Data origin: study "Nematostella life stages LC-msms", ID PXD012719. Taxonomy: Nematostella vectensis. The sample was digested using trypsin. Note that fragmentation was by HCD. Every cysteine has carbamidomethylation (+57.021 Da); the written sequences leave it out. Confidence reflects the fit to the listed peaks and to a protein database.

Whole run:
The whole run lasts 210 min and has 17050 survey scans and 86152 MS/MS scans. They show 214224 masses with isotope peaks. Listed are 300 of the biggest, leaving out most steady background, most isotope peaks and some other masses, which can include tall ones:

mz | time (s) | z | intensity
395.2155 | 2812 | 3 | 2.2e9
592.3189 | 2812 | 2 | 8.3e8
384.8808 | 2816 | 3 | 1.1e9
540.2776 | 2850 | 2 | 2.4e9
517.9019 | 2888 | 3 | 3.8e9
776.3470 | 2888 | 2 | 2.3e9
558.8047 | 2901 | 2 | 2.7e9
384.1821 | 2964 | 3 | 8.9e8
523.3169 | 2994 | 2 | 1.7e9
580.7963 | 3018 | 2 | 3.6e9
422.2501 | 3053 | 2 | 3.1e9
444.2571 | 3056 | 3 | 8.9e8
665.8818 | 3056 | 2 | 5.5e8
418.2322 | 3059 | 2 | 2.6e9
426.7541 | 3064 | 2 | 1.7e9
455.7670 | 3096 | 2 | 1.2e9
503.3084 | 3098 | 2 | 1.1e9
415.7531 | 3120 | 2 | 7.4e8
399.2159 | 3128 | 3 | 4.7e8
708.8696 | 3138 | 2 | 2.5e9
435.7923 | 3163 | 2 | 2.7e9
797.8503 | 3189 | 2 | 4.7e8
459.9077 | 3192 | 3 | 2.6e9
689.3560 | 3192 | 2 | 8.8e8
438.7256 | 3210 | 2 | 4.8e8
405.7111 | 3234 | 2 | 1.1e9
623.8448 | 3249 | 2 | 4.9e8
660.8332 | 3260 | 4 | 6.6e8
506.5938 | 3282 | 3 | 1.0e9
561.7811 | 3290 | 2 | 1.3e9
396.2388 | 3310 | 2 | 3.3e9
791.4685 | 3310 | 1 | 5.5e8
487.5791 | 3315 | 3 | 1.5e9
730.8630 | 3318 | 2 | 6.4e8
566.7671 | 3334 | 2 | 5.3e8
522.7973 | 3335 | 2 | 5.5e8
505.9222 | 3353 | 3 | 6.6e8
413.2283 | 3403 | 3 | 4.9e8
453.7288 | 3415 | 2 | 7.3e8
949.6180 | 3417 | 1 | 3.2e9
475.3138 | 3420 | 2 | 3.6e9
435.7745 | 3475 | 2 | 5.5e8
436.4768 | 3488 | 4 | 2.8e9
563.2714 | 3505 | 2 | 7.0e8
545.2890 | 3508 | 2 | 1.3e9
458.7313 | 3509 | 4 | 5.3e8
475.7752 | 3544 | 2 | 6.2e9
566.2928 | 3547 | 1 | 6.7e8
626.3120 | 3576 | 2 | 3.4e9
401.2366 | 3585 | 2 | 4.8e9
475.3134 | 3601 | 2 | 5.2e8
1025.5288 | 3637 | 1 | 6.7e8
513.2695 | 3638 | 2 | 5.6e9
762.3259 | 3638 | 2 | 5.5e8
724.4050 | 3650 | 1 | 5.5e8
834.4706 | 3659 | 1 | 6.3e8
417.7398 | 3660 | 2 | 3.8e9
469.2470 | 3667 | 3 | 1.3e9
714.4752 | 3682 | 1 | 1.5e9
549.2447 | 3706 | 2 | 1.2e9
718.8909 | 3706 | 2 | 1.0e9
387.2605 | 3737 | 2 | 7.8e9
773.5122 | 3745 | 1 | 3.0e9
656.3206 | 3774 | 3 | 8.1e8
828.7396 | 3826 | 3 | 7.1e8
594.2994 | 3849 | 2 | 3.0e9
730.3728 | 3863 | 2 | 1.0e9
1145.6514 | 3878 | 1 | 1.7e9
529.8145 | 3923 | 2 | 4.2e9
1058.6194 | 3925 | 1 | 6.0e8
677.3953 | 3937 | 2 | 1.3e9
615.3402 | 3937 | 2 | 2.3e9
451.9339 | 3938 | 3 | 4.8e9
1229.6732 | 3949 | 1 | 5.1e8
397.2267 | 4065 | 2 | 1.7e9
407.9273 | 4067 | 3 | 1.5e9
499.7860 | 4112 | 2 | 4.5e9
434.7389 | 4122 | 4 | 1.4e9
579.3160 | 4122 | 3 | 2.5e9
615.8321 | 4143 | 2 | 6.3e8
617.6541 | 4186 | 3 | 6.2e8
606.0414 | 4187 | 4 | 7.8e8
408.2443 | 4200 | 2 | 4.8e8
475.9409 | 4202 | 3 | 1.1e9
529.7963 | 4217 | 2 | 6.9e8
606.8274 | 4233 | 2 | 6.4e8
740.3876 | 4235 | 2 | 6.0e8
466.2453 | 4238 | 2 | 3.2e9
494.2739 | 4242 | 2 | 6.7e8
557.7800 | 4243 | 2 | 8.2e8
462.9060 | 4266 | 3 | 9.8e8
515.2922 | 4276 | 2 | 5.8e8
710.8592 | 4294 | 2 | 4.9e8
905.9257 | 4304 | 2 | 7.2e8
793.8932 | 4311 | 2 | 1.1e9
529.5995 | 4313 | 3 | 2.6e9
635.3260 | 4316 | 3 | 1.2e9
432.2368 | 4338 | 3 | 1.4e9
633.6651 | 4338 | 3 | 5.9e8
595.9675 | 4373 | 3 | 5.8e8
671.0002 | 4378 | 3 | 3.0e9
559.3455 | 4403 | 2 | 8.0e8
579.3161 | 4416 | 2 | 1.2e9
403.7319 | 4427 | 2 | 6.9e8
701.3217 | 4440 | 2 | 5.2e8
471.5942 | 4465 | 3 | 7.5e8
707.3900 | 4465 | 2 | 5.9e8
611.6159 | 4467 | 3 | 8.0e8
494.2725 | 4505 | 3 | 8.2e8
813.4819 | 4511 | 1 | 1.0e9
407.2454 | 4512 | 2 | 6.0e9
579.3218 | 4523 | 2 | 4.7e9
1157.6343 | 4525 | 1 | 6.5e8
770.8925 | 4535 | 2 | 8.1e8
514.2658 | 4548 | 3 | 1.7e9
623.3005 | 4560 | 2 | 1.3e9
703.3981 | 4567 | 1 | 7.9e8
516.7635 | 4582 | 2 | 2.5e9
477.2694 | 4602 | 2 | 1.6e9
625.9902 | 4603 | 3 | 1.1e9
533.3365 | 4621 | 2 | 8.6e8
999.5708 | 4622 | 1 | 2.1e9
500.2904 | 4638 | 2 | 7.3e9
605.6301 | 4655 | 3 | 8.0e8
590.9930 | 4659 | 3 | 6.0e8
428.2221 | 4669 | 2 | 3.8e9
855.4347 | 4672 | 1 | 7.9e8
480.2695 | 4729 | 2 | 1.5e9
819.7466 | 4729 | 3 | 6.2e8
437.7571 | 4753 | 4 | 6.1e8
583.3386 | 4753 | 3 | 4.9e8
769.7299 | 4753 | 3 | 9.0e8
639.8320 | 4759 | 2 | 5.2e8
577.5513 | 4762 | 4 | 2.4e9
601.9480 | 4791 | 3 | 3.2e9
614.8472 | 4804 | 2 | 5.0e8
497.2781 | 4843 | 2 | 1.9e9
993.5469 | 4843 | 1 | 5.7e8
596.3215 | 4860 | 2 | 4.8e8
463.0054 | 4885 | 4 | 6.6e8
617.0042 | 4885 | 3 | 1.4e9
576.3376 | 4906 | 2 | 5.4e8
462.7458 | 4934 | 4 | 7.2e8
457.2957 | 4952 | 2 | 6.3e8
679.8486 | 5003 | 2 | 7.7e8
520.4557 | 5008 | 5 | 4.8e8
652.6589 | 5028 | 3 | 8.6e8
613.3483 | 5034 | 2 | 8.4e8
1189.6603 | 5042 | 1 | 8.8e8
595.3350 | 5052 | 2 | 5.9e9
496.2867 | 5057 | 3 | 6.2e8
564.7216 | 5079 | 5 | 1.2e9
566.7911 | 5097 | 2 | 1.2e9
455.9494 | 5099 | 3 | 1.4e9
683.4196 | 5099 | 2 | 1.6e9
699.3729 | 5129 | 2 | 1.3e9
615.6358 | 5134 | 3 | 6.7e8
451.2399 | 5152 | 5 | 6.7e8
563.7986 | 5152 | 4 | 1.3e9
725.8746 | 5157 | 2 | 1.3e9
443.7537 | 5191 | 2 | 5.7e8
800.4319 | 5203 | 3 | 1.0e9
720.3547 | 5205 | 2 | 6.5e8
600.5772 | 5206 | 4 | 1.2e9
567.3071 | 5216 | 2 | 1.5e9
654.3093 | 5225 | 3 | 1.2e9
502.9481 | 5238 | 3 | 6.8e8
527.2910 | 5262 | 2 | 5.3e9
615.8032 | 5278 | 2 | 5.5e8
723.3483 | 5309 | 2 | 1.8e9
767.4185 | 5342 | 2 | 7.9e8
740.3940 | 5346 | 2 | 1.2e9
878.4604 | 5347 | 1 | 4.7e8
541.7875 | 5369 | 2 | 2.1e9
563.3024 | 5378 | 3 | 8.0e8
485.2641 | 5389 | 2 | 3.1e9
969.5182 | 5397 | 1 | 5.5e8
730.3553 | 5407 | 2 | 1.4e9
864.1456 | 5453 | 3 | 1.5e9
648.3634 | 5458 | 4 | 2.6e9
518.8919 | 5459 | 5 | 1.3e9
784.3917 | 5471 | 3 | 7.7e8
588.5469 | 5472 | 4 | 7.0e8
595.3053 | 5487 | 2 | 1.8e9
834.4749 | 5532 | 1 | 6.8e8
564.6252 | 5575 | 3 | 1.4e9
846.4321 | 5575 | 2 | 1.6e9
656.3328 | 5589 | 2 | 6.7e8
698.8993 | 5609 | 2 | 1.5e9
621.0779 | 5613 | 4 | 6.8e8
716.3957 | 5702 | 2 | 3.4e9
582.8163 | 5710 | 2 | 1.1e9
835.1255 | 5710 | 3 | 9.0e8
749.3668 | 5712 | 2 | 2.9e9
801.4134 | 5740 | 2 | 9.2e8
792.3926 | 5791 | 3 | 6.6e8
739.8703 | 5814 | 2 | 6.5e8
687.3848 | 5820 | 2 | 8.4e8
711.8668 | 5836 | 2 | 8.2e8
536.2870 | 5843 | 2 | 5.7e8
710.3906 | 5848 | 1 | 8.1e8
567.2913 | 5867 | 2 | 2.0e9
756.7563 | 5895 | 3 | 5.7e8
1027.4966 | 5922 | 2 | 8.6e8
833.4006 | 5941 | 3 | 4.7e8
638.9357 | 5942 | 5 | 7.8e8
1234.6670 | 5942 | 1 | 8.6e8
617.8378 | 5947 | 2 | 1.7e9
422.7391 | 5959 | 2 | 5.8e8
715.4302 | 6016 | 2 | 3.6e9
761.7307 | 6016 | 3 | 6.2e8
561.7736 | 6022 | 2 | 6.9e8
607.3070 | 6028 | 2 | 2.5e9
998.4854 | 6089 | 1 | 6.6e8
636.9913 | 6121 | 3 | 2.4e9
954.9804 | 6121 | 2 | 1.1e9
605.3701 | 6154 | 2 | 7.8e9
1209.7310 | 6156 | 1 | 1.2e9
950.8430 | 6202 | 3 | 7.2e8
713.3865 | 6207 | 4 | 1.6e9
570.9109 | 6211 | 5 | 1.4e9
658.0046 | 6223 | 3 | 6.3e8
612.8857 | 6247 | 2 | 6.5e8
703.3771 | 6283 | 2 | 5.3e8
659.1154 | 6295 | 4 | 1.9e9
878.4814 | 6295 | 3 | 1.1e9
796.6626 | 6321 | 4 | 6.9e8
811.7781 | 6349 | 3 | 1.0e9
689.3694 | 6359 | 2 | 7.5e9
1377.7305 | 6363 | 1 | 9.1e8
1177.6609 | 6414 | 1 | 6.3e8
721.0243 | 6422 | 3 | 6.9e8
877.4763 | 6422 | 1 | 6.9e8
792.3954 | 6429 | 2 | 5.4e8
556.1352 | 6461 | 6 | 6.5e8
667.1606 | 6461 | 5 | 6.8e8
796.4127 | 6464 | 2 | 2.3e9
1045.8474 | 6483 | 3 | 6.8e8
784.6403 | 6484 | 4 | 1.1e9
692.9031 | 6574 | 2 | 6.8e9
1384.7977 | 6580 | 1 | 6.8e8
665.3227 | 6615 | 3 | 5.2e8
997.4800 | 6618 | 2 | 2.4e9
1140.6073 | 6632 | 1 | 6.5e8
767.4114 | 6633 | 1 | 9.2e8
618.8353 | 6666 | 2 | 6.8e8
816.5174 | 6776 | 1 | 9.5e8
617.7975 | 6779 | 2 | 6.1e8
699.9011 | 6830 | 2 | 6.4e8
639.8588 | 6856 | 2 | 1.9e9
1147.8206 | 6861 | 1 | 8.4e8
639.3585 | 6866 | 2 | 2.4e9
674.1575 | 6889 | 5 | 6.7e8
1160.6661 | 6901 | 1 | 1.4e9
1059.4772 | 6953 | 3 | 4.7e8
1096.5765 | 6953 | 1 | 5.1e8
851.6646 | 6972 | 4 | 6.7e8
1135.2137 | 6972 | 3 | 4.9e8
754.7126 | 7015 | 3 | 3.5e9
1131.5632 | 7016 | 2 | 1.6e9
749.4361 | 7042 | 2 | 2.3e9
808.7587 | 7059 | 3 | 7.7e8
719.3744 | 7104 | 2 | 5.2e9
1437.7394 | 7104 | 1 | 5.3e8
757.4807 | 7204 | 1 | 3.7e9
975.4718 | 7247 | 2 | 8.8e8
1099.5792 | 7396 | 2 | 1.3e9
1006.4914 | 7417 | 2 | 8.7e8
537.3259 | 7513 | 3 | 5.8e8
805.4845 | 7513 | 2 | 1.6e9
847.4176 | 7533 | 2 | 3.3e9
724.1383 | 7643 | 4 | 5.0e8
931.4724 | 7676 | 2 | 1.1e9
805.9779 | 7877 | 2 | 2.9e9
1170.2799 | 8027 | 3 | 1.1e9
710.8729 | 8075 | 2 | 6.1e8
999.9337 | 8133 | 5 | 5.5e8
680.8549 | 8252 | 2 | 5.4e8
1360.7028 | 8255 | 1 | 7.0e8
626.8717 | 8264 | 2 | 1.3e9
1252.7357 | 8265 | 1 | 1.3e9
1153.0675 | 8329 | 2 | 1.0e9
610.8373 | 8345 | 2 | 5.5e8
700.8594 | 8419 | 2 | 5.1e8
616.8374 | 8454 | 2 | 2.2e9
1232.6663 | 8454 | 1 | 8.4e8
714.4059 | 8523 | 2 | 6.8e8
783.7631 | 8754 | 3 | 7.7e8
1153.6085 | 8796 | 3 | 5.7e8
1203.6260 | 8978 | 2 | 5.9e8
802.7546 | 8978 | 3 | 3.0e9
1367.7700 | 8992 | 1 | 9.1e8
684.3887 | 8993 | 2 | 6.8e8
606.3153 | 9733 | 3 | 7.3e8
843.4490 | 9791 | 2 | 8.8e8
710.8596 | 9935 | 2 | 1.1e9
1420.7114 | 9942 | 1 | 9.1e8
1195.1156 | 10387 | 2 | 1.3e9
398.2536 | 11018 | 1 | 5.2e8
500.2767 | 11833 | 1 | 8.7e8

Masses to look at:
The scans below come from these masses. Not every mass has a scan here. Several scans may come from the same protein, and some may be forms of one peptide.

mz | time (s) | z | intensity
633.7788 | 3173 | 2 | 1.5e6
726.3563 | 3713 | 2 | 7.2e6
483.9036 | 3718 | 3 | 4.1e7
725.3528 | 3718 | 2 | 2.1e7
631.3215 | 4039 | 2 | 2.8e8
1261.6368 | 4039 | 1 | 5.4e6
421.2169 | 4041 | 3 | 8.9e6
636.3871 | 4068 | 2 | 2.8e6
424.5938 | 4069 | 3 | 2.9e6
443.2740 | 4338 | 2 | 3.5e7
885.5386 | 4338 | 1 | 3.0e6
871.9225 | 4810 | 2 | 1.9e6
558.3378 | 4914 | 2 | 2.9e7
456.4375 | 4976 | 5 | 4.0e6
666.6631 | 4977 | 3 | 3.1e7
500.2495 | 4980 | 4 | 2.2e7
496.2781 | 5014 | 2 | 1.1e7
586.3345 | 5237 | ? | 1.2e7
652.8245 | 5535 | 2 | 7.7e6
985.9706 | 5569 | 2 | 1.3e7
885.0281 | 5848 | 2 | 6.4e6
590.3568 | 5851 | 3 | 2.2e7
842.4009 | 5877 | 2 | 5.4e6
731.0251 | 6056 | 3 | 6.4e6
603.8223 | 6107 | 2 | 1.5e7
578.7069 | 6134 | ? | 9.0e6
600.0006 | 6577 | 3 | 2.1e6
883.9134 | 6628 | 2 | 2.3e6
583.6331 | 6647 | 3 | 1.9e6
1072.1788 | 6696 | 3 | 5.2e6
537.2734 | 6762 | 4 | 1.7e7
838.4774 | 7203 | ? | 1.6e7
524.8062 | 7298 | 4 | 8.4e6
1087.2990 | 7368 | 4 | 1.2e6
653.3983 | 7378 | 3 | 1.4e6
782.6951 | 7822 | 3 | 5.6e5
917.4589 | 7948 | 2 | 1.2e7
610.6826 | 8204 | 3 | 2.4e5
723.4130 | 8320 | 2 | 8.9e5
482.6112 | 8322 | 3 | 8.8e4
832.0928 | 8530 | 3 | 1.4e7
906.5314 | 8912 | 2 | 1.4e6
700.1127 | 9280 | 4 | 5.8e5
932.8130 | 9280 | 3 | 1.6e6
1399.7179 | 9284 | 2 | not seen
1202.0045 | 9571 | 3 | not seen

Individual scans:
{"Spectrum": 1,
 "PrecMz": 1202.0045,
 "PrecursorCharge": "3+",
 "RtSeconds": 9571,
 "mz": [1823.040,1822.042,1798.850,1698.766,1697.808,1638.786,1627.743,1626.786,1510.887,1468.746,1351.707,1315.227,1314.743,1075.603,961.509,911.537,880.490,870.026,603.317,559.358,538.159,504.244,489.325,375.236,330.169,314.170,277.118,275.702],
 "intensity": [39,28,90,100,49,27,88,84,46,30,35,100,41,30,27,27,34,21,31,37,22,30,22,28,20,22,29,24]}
Best hit: AEITLFLADPVLDYAFPTLPGHILIGPVNIQPR with an M+3 precursor
Estimated confidence: 40%
What each peak is:
b3 314.170
y8 880.490
y17^2 911.537
y14 1510.887
y17 1822.042
y17+i 1823.040

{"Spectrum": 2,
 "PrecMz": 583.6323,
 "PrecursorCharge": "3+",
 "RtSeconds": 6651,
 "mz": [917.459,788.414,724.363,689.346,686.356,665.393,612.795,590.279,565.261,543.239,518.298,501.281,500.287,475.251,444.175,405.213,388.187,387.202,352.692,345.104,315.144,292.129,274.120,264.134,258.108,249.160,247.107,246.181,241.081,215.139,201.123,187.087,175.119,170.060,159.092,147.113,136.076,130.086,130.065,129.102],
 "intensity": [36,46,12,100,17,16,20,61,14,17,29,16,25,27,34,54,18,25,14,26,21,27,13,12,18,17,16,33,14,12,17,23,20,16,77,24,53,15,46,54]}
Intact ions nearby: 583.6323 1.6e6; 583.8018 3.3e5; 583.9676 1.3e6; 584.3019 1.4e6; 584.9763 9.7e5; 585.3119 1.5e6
Best hit: QYIIWQEVVDNDVK
Estimated confidence: 99%
What each peak is:
y1-H2O 129.102
y1-NH3 130.086
Y immonium 136.076
y1 147.113
W immonium 159.092
y2 246.181
QE internal 258.108
a2 264.134
b2-H2O 274.120
b2 292.129
WQ internal 315.144
DND internal 345.104
b3-H2O 387.202
b3-NH3 388.187
b3 405.213
VDND internal 444.175
y4 475.251
b4-H2O 500.287
b4 518.298
y5 590.279
y6 689.346
y7 788.414
y8 917.459

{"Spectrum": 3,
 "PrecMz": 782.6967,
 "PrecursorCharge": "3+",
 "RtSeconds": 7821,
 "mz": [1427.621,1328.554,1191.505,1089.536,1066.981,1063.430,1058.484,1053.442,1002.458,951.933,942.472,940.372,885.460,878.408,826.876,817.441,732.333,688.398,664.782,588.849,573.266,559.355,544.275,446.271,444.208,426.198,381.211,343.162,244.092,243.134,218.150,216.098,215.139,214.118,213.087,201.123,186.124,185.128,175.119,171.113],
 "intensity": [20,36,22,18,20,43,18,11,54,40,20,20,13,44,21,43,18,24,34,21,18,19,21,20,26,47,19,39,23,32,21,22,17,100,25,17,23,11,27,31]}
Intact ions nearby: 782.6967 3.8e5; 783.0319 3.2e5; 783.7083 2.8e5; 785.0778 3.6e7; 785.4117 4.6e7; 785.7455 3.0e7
Best hit: [Carbamyl]-GLETFSQIVHQSEDGMYYAK
Estimated confidence: 85%
What each peak is:
a2 186.124
y2-NH3 201.123
b2 214.118
LE-CO internal 215.139
SQ internal 216.098
y2 218.150
LE internal 243.134
b3 343.162
y3 381.211
b4-H2O 426.198
b4 444.208
y4 544.275
b5-H2O 573.266
y11^2 664.782
y6 732.333
y15^2 878.408
y16^2 951.933
y17^2 1002.458
y18-NH3^2 1058.484
y9 1063.430
y18^2 1066.981
y10 1191.505
y11 1328.554
y12 1427.621

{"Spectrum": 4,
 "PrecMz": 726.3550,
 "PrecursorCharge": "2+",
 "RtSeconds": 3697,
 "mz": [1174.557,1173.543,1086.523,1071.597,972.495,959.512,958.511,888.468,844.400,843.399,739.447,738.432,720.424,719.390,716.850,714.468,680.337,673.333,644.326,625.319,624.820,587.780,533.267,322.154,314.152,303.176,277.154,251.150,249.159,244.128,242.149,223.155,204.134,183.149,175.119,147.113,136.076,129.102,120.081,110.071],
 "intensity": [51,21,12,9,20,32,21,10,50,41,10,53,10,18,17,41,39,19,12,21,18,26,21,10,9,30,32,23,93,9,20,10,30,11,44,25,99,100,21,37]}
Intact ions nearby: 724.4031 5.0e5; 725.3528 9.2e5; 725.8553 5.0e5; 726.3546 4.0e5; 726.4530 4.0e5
Best hit: YLSDKYFTEQR with an M+2 precursor
Estimated confidence: 99%
What each peak is:
F immonium 120.081
Y immonium 136.076
y1 175.119
a2 249.159
b2 277.154
y2 303.176
y4 533.267
y5 680.337
y6 843.399
y6+i 844.400
y8 1086.523
y9 1173.543
y9+i 1174.557

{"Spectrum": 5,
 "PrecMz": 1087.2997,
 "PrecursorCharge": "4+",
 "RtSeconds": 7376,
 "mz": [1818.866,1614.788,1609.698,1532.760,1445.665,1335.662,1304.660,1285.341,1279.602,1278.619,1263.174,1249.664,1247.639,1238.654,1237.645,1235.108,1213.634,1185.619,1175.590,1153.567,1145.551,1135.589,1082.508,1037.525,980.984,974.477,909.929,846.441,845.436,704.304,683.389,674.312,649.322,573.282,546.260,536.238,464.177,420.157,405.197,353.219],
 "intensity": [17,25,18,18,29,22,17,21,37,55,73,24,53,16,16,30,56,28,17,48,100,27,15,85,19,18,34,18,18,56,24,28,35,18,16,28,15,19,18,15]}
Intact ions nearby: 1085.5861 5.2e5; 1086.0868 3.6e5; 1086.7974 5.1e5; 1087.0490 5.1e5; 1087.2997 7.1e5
Best hit: VFVSHLGLNSLYESGYHGIPVVGVPIYGDQPDNAVLMEEK with an M+3 precursor
Estimated confidence: 90%
What each peak is:
PVVG internal 353.219
y3 405.197
YGDQ internal 464.177
y4 536.238
PIYGD internal 546.260
y10^2 573.282
y5 649.322
PIYGDQ internal 674.312
b6 683.389
y16^2 909.929
b18^2 980.984
b19^2 1037.525
b21^2 1135.589
y10 1145.551
b33^3 1175.590
b23^2 1213.634
b24^2 1263.174
y13 1445.665
y16 1818.866

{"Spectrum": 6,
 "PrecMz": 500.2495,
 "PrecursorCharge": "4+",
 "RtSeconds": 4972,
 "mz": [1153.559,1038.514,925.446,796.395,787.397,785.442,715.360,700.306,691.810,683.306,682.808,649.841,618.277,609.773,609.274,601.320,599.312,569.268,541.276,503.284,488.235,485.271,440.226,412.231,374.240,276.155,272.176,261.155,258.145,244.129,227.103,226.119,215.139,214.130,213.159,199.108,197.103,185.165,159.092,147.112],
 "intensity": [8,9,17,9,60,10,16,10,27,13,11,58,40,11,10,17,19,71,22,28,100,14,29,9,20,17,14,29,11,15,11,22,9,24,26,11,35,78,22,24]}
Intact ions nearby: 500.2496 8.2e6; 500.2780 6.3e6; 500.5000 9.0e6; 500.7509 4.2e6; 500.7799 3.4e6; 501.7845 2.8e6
Best hit: GRPEEMTYRDFLELNK
Estimated confidence: 99%
What each peak is:
y1 147.112
b2-NH3 197.103
PE-CO internal 199.108
b2 214.130
PE internal 227.103
y2-NH3 244.129
y2 261.155
y3 374.240
a4 412.231
b4 440.226
y4-H2O 485.271
y4 503.284
a5 541.276
b5 569.268
y9^2 599.312
b10-H2O^2 609.274
b10-H2O^2+i 609.773
b10^2 618.277
y10^2 649.841
b11-H2O^2 682.808
b11-H2O^2+i 683.306
b11^2 691.810
b6 700.306
y11^2 715.360

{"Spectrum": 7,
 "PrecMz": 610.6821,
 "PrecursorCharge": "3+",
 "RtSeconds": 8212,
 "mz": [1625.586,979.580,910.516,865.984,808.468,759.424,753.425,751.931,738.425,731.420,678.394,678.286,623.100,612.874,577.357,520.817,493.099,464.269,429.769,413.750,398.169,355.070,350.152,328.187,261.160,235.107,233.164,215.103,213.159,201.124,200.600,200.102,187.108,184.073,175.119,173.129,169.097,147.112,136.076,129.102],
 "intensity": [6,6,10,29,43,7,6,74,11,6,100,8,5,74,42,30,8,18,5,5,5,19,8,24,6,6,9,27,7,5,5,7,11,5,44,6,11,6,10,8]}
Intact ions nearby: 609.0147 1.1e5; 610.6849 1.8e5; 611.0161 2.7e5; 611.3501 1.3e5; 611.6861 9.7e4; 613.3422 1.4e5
Best hit: VDLFMALITAPVRLDR
Estimated confidence: 99%
What each peak is:
AP internal 169.097
y1 175.119
a2 187.108
b2 215.103
LF-CO internal 233.164
LF internal 261.160
b3 328.187
FMA internal 350.152
y7^2 413.750
y8^2 464.269
y9^2 520.817
y10^2 577.357
y11^2 612.874
y12^2 678.394
y6-NH3 738.425
y13^2 751.931
y14^2 808.468
y15^2 865.984
y8-NH3 910.516

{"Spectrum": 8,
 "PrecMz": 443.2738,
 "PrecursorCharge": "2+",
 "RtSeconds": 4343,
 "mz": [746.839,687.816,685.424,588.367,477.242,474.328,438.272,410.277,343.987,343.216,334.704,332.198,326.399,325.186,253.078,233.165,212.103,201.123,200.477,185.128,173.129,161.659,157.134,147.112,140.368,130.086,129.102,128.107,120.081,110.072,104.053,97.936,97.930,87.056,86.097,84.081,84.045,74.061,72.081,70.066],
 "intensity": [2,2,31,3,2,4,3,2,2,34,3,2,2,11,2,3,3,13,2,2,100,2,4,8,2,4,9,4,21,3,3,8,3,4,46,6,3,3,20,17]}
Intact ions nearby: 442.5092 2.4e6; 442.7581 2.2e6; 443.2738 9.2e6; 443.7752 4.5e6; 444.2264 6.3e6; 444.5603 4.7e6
Best hit: SIPNLLTK
Estimated confidence: 95%
What each peak is:
P immonium 70.066
T immonium 74.061
K-NH3 immonium 84.081
L/I immonium 86.097
N immonium 87.056
y1-H2O 129.102
y1-NH3 130.086
y1 147.112
a2 173.129
b2 201.123
PN internal 212.103
IPN internal 325.186
y6-NH3^2 334.704
y6^2 343.216
IPNL internal 438.272
y4 474.328
y5 588.367
y6 685.424

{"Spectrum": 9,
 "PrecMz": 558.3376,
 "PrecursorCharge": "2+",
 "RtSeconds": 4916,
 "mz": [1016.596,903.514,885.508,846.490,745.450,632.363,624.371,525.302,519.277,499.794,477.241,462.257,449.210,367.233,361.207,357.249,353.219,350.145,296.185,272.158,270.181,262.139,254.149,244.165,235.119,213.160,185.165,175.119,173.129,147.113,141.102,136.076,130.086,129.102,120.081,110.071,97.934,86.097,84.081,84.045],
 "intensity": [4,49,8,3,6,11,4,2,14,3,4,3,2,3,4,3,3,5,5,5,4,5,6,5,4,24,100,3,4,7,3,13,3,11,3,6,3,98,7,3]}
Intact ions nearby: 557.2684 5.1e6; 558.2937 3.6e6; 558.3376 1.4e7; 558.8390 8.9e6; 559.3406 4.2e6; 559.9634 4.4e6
Best hit: VIGTLLGTVDK
Estimated confidence: 99%
What each peak is:
K-NH3 immonium 84.081
L/I immonium 86.097
y1-H2O 129.102
y1-NH3 130.086
y1 147.113
a2 185.165
b2 213.160
IGT-H2O internal 254.149
y2 262.139
b3 270.181
IGT internal 272.158
b4-H2O 353.219
y3 361.207
y4 462.257
y10-H2O^2 499.794
y5 519.277
y6 632.363
y7 745.450
y8 846.490
y9-H2O 885.508
y9 903.514
y10 1016.596

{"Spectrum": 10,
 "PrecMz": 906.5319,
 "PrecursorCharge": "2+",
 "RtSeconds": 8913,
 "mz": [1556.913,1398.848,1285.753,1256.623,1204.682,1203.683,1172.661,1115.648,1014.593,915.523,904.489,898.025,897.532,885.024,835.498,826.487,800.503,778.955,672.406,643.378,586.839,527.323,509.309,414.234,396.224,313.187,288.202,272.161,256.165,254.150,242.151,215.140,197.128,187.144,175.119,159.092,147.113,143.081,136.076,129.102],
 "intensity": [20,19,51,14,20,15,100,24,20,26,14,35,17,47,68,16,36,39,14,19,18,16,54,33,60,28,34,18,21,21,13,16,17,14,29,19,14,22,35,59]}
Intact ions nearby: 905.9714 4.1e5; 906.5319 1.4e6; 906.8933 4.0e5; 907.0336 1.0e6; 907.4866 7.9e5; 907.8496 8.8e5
Best hit: [Carbamyl]-VIGTLLGTVDKGVVEIR
Estimated confidence: 85%
What each peak is:
b1 143.081
y1 175.119
TL-CO internal 187.144
TL-H2O internal 197.128
TL internal 215.140
IGT-H2O internal 254.150
b2 256.165
IGT internal 272.161
y2 288.202
b3 313.187
b4-H2O 396.224
b4 414.234
b5-H2O 509.309
b5 527.323
y11^2 586.839
y12^2 643.378
y6 672.406
y15^2 778.955
y7 800.503
y16-H2O^2 826.487
y16^2 835.498
b9 897.532
precursor-NH3^2 898.025
y8 915.523
y9 1014.593
y10 1115.648
y11 1172.661
y12 1285.753
y13 1398.848
y15 1556.913

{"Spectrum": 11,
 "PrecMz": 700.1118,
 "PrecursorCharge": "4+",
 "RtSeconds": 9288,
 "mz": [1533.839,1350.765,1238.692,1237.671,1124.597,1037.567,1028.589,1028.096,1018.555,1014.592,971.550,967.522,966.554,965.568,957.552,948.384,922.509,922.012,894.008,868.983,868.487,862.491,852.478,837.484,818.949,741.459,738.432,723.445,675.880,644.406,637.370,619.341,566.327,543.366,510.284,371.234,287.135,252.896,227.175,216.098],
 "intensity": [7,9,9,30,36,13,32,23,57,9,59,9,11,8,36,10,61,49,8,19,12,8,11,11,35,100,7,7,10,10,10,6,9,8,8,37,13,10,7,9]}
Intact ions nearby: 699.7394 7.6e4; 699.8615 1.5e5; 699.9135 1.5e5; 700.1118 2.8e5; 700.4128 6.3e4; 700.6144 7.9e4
Best hit: DGSSGDGVTTALVSQALLSAESIAGSFKK with an M+1 precursor
Estimated confidence: 90%
What each peak is:
AGS internal 216.098
SQA internal 287.135
y10-H2O^2 510.284
y5 566.327
y12^2 619.341
y6 637.370
y13^2 675.880
y16^2 818.949
y8 837.484
y17^2 868.487
y17^2+i 868.983
b11 948.384
y10 1037.567
y11 1124.597
y12 1237.671
y13 1350.765

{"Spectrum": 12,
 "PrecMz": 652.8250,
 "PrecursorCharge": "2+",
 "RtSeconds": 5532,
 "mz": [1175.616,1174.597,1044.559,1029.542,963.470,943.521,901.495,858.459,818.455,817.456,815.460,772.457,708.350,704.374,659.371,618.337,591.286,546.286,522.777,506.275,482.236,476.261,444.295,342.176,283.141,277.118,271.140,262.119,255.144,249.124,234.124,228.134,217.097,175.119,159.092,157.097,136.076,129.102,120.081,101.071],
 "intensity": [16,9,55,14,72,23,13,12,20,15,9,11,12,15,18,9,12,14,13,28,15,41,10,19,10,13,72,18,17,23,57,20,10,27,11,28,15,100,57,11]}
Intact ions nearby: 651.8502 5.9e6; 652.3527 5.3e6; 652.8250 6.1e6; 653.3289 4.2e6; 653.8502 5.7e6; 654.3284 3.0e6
Best hit: [Carbamyl]-LNAPSAAMPYAR
Estimated confidence: 90%
What each peak is:
a1 129.102
Y immonium 136.076
b1 157.097
y1 175.119
b2 271.140
NAP internal 283.141
b3 342.176
y9^2 482.236
y4 506.275
y6 708.350
y9 963.470

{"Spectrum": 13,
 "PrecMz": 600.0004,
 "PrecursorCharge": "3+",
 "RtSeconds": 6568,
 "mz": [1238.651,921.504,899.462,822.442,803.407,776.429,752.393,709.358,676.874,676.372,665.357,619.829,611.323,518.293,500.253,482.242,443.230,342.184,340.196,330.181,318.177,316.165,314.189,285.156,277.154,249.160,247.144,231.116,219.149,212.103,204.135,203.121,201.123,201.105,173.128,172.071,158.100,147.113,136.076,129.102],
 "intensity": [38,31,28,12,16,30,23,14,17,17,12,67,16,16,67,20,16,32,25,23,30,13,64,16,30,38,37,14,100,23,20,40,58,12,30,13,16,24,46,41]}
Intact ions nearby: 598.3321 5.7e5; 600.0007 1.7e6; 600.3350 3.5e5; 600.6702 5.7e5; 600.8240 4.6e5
Best hit: VFSLLPNKFSFSINGK
Estimated confidence: 99%
What each peak is:
y1-H2O 129.102
y1 147.113
y2 204.135
a2 219.149
b2 247.144
ING internal 285.156
b3-H2O 316.165
y3 318.177
PNK internal 340.196
y5 518.293
y11^2 619.829
y6 665.357
y12^2 676.372
y12^2+i 676.874
y7 752.393
y14^2 776.429
y8 899.462
y11 1238.651

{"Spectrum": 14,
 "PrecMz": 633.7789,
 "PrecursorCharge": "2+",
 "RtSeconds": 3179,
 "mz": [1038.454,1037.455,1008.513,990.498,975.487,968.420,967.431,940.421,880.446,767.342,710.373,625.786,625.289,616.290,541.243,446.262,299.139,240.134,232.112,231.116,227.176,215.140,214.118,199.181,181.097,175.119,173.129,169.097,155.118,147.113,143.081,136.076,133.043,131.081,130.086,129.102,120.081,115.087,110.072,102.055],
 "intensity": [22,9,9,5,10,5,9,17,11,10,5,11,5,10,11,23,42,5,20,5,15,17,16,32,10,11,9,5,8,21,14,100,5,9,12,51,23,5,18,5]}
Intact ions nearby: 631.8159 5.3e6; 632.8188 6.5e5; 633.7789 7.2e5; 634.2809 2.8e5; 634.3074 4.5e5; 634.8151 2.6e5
Best hit: YYDDTYPTTK
Estimated confidence: 90%
What each peak is:
y1-H2O 129.102
y1-NH3 130.086
Y immonium 136.076
y1 147.113
a2 299.139
y4 446.262
y6 710.373
y8 940.421

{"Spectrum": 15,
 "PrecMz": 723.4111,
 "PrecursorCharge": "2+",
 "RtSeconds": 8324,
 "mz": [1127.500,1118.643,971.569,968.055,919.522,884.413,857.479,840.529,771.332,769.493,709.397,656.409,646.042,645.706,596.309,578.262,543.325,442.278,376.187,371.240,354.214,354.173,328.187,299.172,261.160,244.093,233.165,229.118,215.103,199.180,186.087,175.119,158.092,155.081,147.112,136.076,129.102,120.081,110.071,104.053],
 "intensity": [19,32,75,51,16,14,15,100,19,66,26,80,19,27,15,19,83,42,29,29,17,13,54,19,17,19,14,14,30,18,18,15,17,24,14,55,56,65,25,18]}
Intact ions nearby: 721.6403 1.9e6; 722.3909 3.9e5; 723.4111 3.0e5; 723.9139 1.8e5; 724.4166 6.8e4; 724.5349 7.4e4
Compared with scan 7, this peptide measures about 384.22 Da lighter. The peaks in common include that scan's b2, b3 and y1.
Best hit: VDLFMALITAPVR
Estimated confidence: 99%
What each peak is:
M immonium 104.053
F immonium 120.081
y1-NH3 158.092
y1 175.119
b2 215.103
DL internal 229.118
LF-CO internal 233.165
LF internal 261.160
b3 328.187
y3-NH3 354.214
y3 371.240
DLF internal 376.187
y4 442.278
y5 543.325
y6 656.409
y7 769.493
y8 840.529
y9 971.569
y10 1118.643

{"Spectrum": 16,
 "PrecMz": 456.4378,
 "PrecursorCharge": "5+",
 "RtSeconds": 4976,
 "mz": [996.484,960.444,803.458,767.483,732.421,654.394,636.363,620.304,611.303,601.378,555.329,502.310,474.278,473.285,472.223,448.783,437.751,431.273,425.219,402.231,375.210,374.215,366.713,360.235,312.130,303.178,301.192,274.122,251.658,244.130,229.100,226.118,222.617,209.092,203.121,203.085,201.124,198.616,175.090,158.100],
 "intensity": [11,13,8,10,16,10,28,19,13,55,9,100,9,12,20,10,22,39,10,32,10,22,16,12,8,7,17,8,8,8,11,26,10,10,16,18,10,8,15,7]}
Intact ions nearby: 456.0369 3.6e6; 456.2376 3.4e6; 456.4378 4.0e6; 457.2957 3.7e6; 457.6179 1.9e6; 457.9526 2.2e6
Best hit: DKPMLSSHLTEYAAMVAAGRK with an M+2 precursor
Estimated confidence: 99%
What each peak is:
AM-CO internal 175.090
LS internal 201.124
AM internal 203.085
b2-H2O 226.118
PM internal 229.100
b2 244.130
y5^2 251.658
AAM internal 274.122
y6^2 301.192
SSH internal 312.130
y3 360.235
y7^2 366.713
y8^2 402.231
y4 431.273
y9^2 437.751
b4 472.223
y5 502.310
y6 601.378
b11-H2O^2 611.303
b11^2 620.304
y7 732.421
y8 803.458

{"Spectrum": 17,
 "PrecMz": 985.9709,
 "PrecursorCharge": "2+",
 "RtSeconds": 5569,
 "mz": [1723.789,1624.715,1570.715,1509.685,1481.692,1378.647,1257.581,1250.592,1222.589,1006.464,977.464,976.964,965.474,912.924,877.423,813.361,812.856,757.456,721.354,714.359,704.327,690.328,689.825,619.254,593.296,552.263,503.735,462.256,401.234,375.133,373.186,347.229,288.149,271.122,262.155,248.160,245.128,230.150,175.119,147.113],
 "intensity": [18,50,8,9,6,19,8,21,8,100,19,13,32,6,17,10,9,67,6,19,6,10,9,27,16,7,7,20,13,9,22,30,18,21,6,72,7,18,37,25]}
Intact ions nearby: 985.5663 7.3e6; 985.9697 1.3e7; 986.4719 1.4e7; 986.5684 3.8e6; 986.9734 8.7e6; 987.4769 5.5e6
Best hit: MRLPSEYEPFQMDVTK
Estimated confidence: 99%
What each peak is:
y1 147.113
y2-H2O 230.150
PF internal 245.128
y2 248.160
b2-NH3 271.122
b2 288.149
y3 347.229
PFQ internal 373.186
QMD internal 375.133
b3 401.234
y4 462.256
b8^2 503.735
b9^2 552.263
y5 593.296
PFQMD internal 619.254
b11^2 689.825
b11^2+i 690.328
y6-NH3 704.327
b6 714.359
y6 721.354
b13^2 812.856
b13^2+i 813.361
b7 877.423
b15^2 912.924
y8 965.474
precursor-H2O^2 976.964
precursor-NH3^2 977.464
b8 1006.464
a10 1222.589
b10 1250.592
y10 1257.581
b11 1378.647
a12 1481.692
b12 1509.685
y13 1570.715
b13 1624.715
b14 1723.789

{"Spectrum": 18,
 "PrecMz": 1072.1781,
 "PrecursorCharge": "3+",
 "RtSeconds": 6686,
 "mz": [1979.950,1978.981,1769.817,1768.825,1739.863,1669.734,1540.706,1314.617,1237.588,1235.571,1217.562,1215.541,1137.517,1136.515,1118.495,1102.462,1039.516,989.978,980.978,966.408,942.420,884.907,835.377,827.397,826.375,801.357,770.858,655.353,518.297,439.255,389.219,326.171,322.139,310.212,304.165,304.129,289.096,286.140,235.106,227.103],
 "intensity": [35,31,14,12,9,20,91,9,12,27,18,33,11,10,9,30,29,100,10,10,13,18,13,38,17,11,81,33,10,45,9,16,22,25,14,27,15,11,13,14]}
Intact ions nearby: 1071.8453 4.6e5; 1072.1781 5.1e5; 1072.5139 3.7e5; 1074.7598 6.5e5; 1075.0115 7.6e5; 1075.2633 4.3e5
Best hit: unknown

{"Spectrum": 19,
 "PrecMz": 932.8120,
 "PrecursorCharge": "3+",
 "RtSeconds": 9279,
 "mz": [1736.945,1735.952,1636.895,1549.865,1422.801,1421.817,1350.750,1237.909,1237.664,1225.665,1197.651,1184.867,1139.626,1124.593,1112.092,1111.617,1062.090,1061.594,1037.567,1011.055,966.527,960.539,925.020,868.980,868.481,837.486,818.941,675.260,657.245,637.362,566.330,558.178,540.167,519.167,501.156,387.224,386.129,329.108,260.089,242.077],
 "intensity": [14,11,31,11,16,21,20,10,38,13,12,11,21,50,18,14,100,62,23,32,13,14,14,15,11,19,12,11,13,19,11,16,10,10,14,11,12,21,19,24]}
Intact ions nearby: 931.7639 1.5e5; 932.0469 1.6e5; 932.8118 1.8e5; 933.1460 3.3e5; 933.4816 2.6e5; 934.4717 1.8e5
Best hit: DGSSGDGVTTALVSQALLSAESIAGSFKK
Estimated confidence: 99%
What each peak is:
b3-H2O 242.077
b3 260.089
b4-H2O 329.108
b5-H2O 386.129
TTAL internal 387.224
b6-H2O 501.156
b6 519.167
b7-H2O 558.178
y5 566.330
y6 637.362
b8-H2O 657.245
b8 675.260
y16^2 818.941
y8 837.486
y17^2 868.481
y17^2+i 868.980
y18^2 925.020
y19^2 960.539
y9 966.527
y20^2 1011.055
y10 1037.567
y21^2 1061.594
y21^2+i 1062.090
y11 1124.593
y23^2 1139.626
y25^2 1225.665
y12 1237.664
y13 1350.750
y14 1421.817
y15 1549.865
y16 1636.895
y17 1735.952
y17+i 1736.945

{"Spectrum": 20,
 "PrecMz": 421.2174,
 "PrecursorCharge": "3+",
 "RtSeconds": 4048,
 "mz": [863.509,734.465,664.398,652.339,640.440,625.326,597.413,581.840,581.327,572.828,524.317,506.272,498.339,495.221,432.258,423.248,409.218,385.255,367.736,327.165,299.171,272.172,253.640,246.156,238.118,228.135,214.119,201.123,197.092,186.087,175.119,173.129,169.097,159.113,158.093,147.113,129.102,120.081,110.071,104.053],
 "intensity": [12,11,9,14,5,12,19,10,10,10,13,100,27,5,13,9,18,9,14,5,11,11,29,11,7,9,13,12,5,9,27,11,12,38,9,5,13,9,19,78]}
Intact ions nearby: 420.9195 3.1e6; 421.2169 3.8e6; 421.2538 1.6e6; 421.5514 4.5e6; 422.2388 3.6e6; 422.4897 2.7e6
Compared with scan 12, this peptide measures about 43.01 Da lighter. Recurring here: scan 12's y1 and y4. Moved by the same mass: scan 12's b2 to 228.135, b3 to 299.171.
Best hit: LNAPSAAMPYAR
Estimated confidence: 99%
What each peak is:
M immonium 104.053
y1-NH3 158.093
AP internal 169.097
y1 175.119
NA internal 186.087
b2 228.135
y2 246.156
y4^2 253.640
b3 299.171
APSA internal 327.165
y3 409.218
y4 506.272
b7 625.326

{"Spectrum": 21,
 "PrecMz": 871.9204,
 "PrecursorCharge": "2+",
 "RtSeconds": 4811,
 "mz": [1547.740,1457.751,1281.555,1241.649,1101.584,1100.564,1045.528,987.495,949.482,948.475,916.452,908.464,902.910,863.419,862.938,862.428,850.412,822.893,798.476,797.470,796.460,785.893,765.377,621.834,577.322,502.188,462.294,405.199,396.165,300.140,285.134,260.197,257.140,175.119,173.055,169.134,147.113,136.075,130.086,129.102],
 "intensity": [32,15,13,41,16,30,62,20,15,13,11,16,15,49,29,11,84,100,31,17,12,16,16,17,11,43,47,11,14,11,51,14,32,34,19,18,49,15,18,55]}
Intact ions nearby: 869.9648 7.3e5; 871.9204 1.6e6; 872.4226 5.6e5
Best hit: [Carbamyl]-ETNNPVHMTVDTTLK
Estimated confidence: 90%
What each peak is:
y1-H2O 129.102
y1-NH3 130.086
y1 147.113
b1 173.055
y2 260.197
y4 462.294
b4 502.188
y5 577.322
y14^2 785.893
precursor-NH3^2 863.419
y8 908.464
y9 1045.528
y11 1241.649
b11 1281.555

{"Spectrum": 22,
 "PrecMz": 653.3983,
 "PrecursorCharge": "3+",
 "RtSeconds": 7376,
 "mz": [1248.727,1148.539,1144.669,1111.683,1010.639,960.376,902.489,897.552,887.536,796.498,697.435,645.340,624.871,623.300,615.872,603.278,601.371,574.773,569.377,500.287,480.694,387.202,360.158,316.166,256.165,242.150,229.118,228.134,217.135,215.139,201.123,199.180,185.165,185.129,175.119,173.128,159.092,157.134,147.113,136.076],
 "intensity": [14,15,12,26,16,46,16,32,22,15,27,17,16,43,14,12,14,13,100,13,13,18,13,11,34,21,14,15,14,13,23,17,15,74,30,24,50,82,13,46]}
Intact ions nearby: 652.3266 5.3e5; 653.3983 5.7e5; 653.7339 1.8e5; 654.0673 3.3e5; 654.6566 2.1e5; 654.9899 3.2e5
Best hit: ALALEVLHTLTVQPALLR
Estimated confidence: 99%
What each peak is:
a2 157.134
TV-CO internal 173.128
y1 175.119
b2 185.129
TV internal 201.123
TL internal 215.139
VQ internal 228.134
EV internal 229.118
b3 256.165
y5 569.377
y11-H2O^2 615.872
y11^2 624.871
y6 697.435
y7 796.498
y16^2 887.536
y8 897.552
y9 1010.639
y10 1111.683
b11-H2O 1144.669

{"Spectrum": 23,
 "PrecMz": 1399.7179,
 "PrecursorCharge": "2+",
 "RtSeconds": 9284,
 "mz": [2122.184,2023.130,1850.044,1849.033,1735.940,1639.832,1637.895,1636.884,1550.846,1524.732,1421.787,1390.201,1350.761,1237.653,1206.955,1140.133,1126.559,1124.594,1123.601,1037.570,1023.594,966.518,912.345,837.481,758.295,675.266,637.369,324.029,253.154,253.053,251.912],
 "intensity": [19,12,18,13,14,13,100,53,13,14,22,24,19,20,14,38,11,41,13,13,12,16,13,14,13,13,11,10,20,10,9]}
Best hit: DGSSGDGVTTALVSQALLSAESIAGSFKK with an M+2 precursor
Estimated confidence: 90%
What each peak is:
y6 637.369
b8 675.266
b9-H2O 758.295
y8 837.481
y9 966.518
y10 1037.570
y11 1124.594
y13 1350.761
precursor-NH3^2 1390.201
y14 1421.787
y16 1636.884
y16+i 1637.895
y17 1735.940
y18 1849.033
y18+i 1850.044
y21 2122.184

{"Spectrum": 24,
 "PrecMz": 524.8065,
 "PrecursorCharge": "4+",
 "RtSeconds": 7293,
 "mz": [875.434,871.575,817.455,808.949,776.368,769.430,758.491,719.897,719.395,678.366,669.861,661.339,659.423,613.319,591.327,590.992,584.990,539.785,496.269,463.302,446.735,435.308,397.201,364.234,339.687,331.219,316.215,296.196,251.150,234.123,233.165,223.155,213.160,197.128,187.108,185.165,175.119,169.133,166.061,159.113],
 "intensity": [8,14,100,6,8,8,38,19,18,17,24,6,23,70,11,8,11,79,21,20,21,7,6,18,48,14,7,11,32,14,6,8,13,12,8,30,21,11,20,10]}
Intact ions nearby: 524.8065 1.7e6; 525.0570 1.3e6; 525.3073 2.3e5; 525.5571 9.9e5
Best hit: VLIHPVVLFSVVDAFERR
Estimated confidence: 99%
What each peak is:
SV-CO internal 159.113
PV-CO internal 169.133
y1 175.119
a2 185.165
SV internal 187.108
PV internal 197.128
b2 213.160
IH-CO internal 223.155
IH internal 251.150
PVV internal 296.196
y2 331.219
y5^2 339.687
LIH internal 364.234
y6^2 397.201
a4 435.308
y7^2 446.735
b4 463.302
y8^2 496.269
y9^2 539.785
y15^3 590.992
y15^3+i 591.327
y10^2 613.319
b6 659.423
y5-NH3 661.339
y11^2 669.861
y5 678.366
y12^2 719.395
y12^2+i 719.897
b7 758.491
y6-NH3 776.368
y14-NH3^2 808.949
y14^2 817.455
b8 871.575
y7-NH3 875.434

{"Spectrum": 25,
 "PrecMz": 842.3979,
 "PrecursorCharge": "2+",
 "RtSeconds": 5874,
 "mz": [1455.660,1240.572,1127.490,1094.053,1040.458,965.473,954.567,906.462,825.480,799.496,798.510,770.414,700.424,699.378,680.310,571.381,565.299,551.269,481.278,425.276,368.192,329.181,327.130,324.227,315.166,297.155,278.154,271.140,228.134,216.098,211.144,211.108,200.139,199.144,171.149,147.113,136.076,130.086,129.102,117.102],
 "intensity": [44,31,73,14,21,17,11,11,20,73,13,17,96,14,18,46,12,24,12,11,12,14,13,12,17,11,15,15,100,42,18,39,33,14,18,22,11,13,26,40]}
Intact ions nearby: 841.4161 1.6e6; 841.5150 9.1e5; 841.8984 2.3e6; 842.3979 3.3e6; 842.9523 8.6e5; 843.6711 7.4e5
Best hit: VQSQISSCIECLMK with an M+1 precursor
Estimated confidence: 90%
What each peak is:
y1-H2O 129.102
y1-NH3 130.086
y1 147.113
a2 200.139
b2-NH3 211.108
QS internal 216.098
b2 228.134
y2 278.154
b3-H2O 297.155
b3 315.166
SQI internal 329.181
y4 551.269
y5 680.310
y8 1040.458
y9 1127.490
y10 1240.572
y12 1455.660

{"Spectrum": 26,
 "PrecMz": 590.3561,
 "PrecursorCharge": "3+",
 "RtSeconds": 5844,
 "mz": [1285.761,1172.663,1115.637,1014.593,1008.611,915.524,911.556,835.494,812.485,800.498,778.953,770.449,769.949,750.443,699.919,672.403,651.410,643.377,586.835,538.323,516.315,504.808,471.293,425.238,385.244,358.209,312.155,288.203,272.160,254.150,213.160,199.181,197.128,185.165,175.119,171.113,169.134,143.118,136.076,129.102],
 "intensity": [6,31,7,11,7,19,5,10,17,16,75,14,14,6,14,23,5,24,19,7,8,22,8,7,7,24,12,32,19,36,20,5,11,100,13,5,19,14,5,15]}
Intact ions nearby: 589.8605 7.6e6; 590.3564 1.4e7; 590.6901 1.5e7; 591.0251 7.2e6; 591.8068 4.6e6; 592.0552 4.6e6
Compared with scan 10, this peptide measures about 43.00 Da lighter. Recurring here: scan 10's y8, y9, y10, y11, y11^2, y12^2, y15^2 and y16^2. Shifted by that mass: that scan's b2 to 213.160.
Best hit: VIGTLLGTVDKGVVEIR
Estimated confidence: 99%
What each peak is:
IG-CO internal 143.118
IG internal 171.113
y1 175.119
a2 185.165
b2 213.160
IGT-H2O internal 254.150
IGT internal 272.160
y2 288.203
IGTL internal 385.244
y4 516.315
y11^2 586.835
y12^2 643.377
y6 672.403
y13^2 699.919
y14^2 750.443
y15-H2O^2 769.949
y15-H2O^2+i 770.449
y15^2 778.953
y7 800.498
y16^2 835.494
y8 915.524
y9 1014.593
y10 1115.637
y11 1172.663

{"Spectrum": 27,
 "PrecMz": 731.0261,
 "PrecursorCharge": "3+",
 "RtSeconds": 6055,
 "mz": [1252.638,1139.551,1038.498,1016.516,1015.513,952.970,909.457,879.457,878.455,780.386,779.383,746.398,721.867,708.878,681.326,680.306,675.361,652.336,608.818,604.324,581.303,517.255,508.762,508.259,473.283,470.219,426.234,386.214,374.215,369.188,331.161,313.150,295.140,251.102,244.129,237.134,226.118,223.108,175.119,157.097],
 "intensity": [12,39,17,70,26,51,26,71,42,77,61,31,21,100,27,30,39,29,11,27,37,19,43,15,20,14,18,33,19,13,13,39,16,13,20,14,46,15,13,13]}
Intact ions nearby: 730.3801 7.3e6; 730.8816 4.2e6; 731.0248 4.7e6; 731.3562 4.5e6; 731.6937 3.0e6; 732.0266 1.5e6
Best hit: [Carbamyl]-DKPMLSSHLTEYAAMVAAGR
Estimated confidence: 45%
What each peak is:
y1 175.119
y4 374.215
b8^2 470.219
y5 473.283
y6 604.324
y7 675.361
y8 746.398
y9 909.457
y18^2 952.970
y10 1038.498
y11 1139.551
y12 1252.638

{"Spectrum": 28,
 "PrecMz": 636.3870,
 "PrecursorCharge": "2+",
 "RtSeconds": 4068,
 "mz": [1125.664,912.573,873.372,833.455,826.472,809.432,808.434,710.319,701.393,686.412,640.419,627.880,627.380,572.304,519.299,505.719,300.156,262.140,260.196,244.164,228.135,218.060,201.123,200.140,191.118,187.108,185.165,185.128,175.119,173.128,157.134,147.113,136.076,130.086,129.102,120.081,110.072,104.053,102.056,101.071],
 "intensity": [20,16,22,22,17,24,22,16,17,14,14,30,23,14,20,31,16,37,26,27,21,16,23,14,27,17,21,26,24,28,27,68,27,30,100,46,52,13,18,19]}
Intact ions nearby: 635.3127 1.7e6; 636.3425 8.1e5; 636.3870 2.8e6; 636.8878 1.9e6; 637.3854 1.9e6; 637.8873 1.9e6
Best hit: RVIGTLLGTVDK
Estimated confidence: 90%
What each peak is:
y1-H2O 129.102
y1-NH3 130.086
y1 147.113
y2 262.140
precursor-H2O^2 627.380
precursor-NH3^2 627.880
b6 640.419
b11 1125.664

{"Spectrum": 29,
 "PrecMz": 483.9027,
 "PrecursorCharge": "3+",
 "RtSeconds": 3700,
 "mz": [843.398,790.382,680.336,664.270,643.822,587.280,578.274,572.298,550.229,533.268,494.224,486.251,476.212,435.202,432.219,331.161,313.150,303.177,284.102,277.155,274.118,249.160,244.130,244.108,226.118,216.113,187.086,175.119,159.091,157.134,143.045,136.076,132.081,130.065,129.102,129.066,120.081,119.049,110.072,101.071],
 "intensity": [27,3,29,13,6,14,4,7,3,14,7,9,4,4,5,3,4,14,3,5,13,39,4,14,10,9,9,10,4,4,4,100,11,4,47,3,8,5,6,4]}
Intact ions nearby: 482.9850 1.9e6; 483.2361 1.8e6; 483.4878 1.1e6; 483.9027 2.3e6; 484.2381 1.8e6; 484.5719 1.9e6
Best hit: YLSDKYFTEQR
Estimated confidence: 90%
What each peak is:
Q immonium 101.071
F immonium 120.081
Y immonium 136.076
y1 175.119
DK internal 244.130
a2 249.160
b2 277.155
y2 303.177
SDK-H2O internal 313.150
SDK internal 331.161
y3 432.219
y7^2 486.251
SDKY internal 494.224
y4 533.268
y9-H2O^2 578.274
y9^2 587.280
y10^2 643.822
y5 680.336
y6 843.398

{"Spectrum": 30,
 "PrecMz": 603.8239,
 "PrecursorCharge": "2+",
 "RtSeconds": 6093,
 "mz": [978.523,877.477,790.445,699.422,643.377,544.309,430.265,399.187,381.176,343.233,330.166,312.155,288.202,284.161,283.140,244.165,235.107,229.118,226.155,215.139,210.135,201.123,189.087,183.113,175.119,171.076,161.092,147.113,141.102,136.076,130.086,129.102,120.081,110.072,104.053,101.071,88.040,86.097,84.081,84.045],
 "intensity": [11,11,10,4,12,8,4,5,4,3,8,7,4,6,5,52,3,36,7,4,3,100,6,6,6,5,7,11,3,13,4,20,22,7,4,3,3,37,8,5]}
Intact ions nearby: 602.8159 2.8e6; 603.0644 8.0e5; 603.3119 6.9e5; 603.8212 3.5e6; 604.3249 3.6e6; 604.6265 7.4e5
Best hit: DLTSFVNSVPK
Estimated confidence: 99%
What each peak is:
K-NH3 immonium 84.081
L/I immonium 86.097
a1 88.040
F immonium 120.081
y1-H2O 129.102
y1-NH3 130.086
y1 147.113
TS-CO internal 161.092
TS-H2O internal 171.076
TS internal 189.087
a2 201.123
LT internal 215.139
y2-H2O 226.155
b2 229.118
SF internal 235.107
y2 244.165
SVP internal 284.161
b3-H2O 312.155
b3 330.166
y3 343.233
b4-H2O 399.187
y4 430.265
y5 544.309
y6 643.377
y7 790.445
y8 877.477
y9 978.523

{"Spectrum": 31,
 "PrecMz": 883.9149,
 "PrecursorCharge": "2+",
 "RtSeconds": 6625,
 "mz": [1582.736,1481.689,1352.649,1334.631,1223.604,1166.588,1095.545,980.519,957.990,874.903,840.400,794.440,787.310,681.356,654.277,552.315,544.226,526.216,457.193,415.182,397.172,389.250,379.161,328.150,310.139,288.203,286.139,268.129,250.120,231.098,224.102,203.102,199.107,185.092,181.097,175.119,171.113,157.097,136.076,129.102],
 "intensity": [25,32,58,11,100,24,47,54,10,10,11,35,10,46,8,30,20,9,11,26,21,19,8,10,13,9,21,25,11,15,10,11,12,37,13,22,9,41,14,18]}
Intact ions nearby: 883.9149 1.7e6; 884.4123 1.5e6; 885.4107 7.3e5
Best hit: SPTEEGADWIEYTLR
Estimated confidence: 99%
What each peak is:
Y immonium 136.076
a2 157.097
PT-CO internal 171.113
y1 175.119
PT-H2O internal 181.097
b2 185.092
PT internal 199.107
TE-CO internal 203.102
TE internal 231.098
b3-H2O 268.129
b3 286.139
y2 288.203
PTE-H2O internal 310.139
PTE internal 328.150
y3 389.250
b4-H2O 397.172
b4 415.182
PTEE internal 457.193
b5-H2O 526.216
b5 544.226
y4 552.315
b7-H2O 654.277
y5 681.356
b8 787.310
y6 794.440
y14^2 840.400
precursor-H2O^2 874.903
y7 980.519
y8 1095.545
y9 1166.588
y10 1223.604
y11-H2O 1334.631
y11 1352.649
y12 1481.689
y13 1582.736

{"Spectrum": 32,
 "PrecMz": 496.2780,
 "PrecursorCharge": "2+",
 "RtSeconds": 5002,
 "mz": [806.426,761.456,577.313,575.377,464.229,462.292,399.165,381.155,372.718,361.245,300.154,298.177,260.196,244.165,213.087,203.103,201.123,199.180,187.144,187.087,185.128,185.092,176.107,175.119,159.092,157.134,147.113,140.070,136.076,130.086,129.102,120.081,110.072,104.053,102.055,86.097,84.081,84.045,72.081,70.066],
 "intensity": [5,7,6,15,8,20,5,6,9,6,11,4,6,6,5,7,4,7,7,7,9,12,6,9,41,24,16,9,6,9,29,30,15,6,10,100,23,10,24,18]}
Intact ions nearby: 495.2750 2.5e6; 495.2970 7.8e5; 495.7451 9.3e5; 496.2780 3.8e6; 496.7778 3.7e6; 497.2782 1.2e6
Best hit: ETWLTTLK
Estimated confidence: 99%
What each peak is:
E-H2O immonium 84.045
K-NH3 immonium 84.081
L/I immonium 86.097
a1 102.055
y1-H2O 129.102
y1-NH3 130.086
y1 147.113
W immonium 159.092
a2 203.103
b2-H2O 213.087
y2 260.196
y3 361.245
y6-NH3^2 372.718
b3-H2O 399.165
y4 462.292
y5 575.377
y6 761.456

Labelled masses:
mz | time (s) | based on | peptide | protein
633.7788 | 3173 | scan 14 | YYDDTYPTTK | Coatomer subunit zeta (A7S1D0)
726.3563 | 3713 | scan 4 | YLSDKYFTEQR with an M+2 precursor | Angiotensin-converting enzyme (A7RVF2)
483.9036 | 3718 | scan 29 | YLSDKYFTEQR | Angiotensin-converting enzyme (A7RVF2)
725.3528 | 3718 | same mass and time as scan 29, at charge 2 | YLSDKYFTEQR | Angiotensin-converting enzyme (A7RVF2)
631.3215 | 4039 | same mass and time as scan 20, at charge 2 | LNAPSAAMPYAR | Angiotensin-converting enzyme (A7RVF2)
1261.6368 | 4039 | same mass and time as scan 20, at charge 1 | LNAPSAAMPYAR | Angiotensin-converting enzyme (A7RVF2)
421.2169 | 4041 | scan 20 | LNAPSAAMPYAR | Angiotensin-converting enzyme (A7RVF2)
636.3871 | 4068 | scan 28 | RVIGTLLGTVDK | Eukaryotic translation initiation factor 3 subunit F (A7SIV6)
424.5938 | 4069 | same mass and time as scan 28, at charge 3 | RVIGTLLGTVDK | Eukaryotic translation initiation factor 3 subunit F (A7SIV6)
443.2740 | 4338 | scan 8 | SIPNLLTK | Beta-hexosaminidase (A7RET7)
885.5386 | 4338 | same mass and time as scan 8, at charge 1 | SIPNLLTK | Beta-hexosaminidase (A7RET7)
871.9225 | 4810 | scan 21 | [Carbamyl]-ETNNPVHMTVDTTLK | Eukaryotic translation initiation factor 3 subunit F (A7SIV6)
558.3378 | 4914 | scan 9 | VIGTLLGTVDK | Eukaryotic translation initiation factor 3 subunit F (A7SIV6)
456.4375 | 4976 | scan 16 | DKPMLSSHLTEYAAMVAAGRK with an M+2 precursor | Angiotensin-converting enzyme (A7RVF2)
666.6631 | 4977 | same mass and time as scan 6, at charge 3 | GRPEEMTYRDFLELNK | Angiotensin-converting enzyme (A7RVF2)
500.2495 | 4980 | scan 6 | GRPEEMTYRDFLELNK | Angiotensin-converting enzyme (A7RVF2)
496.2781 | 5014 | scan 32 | ETWLTTLK | Hexosyltransferase (A7S848)
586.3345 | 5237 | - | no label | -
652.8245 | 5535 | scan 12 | [Carbamyl]-LNAPSAAMPYAR | Angiotensin-converting enzyme (A7RVF2)
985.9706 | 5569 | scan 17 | MRLPSEYEPFQMDVTK | Angiotensin-converting enzyme (A7RVF2)
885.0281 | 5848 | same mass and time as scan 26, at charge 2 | VIGTLLGTVDKGVVEIR | Eukaryotic translation initiation factor 3 subunit F (A7SIV6)
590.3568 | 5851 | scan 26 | VIGTLLGTVDKGVVEIR | Eukaryotic translation initiation factor 3 subunit F (A7SIV6)
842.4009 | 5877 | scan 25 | VQSQISSCIECLMK with an M+1 precursor | Immunoglobulin-binding protein 1 (A7RHJ2)
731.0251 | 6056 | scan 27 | [Carbamyl]-DKPMLSSHLTEYAAMVAAGR (only a guess) | Angiotensin-converting enzyme (A7RVF2), if the peptide is right
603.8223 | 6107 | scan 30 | DLTSFVNSVPK | Eukaryotic translation initiation factor 3 subunit F (A7SIV6)
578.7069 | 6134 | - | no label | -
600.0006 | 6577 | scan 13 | VFSLLPNKFSFSINGK | Beta-hexosaminidase (A7RET7)
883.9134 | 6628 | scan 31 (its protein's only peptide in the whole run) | SPTEEGADWIEYTLR | Glucuronosyltransferase (A7SAP9) (rests on one peptide)
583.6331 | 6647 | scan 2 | QYIIWQEVVDNDVK | Beta-hexosaminidase (A7RET7)
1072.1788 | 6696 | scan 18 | no label | -
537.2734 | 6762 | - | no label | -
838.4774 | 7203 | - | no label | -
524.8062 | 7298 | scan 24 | VLIHPVVLFSVVDAFERR | Eukaryotic translation initiation factor 3 subunit F (A7SIV6)
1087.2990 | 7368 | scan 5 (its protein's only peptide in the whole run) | VFVSHLGLNSLYESGYHGIPVVGVPIYGDQPDNAVLMEEK with an M+3 precursor | Glucuronosyltransferase (A7SAP9) (rests on one peptide)
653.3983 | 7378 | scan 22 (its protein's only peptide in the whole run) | ALALEVLHTLTVQPALLR | Protein MON2 homolog (A7SXQ8) (rests on one peptide)
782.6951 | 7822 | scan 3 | [Carbamyl]-GLETFSQIVHQSEDGMYYAK | Beta-hexosaminidase (A7RET7)
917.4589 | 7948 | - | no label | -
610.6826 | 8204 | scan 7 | VDLFMALITAPVRLDR | Hexosyltransferase (A7S848)
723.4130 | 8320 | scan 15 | VDLFMALITAPVR | Hexosyltransferase (A7S848)
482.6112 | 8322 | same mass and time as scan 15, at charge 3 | VDLFMALITAPVR | Hexosyltransferase (A7S848)
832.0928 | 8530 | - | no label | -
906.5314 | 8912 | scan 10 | [Carbamyl]-VIGTLLGTVDKGVVEIR | Eukaryotic translation initiation factor 3 subunit F (A7SIV6)
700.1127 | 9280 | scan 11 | DGSSGDGVTTALVSQALLSAESIAGSFKK with an M+1 precursor | Transcobalamin-like C-terminal domain-containing protein (A7RWL1)
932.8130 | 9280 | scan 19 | DGSSGDGVTTALVSQALLSAESIAGSFKK | Transcobalamin-like C-terminal domain-containing protein (A7RWL1)
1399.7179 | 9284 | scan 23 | DGSSGDGVTTALVSQALLSAESIAGSFKK with an M+2 precursor | Transcobalamin-like C-terminal domain-containing protein (A7RWL1)
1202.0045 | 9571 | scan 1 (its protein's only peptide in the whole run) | AEITLFLADPVLDYAFPTLPGHILIGPVNIQPR with an M+3 precursor (only a guess) | Glucuronosyltransferase (A7SAP9), if the peptide is right (rests on one peptide)

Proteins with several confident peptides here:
- Scans 2, 3, 8 and 13: 4 peptides of Beta-hexosaminidase (NEMVEDRAFT_v1g237718, A7RET7). These scans cover residues 63-78, 154-173, 284-291 and 385-398 of its 544 residues.
- Scans 4, 6, 12, 16, 17, 20 and 29: 5 peptides of Angiotensin-converting enzyme (NEMVEDRAFT_v1g240958, A7RVF2). These scans cover residues 58-69, 83-103, 114-129 and 143-169 of its 372 residues. Scan 27 may belong here too.
- Scans 5 and 31: 2 peptides of Glucuronosyltransferase (NEMVEDRAFT_v1g111143, A7SAP9). These scans cover residues 226-265 and 311-325 of its 385 residues. Scan 1 may belong here too.
- Scans 7, 15 and 32: 3 peptides of Hexosyltransferase (NEMVEDRAFT_v1g243504, A7S848). These scans cover residues 75-90 and 96-103 of its 366 residues.
- Scans 9, 10, 21, 24, 26, 28 and 30: 6 peptides of Eukaryotic translation initiation factor 3 subunit F (NEMVEDRAFT_v1g230299, A7SIV6). These scans cover residues 8-25, 31-48, 109-123 and 223-233 of its 274 residues.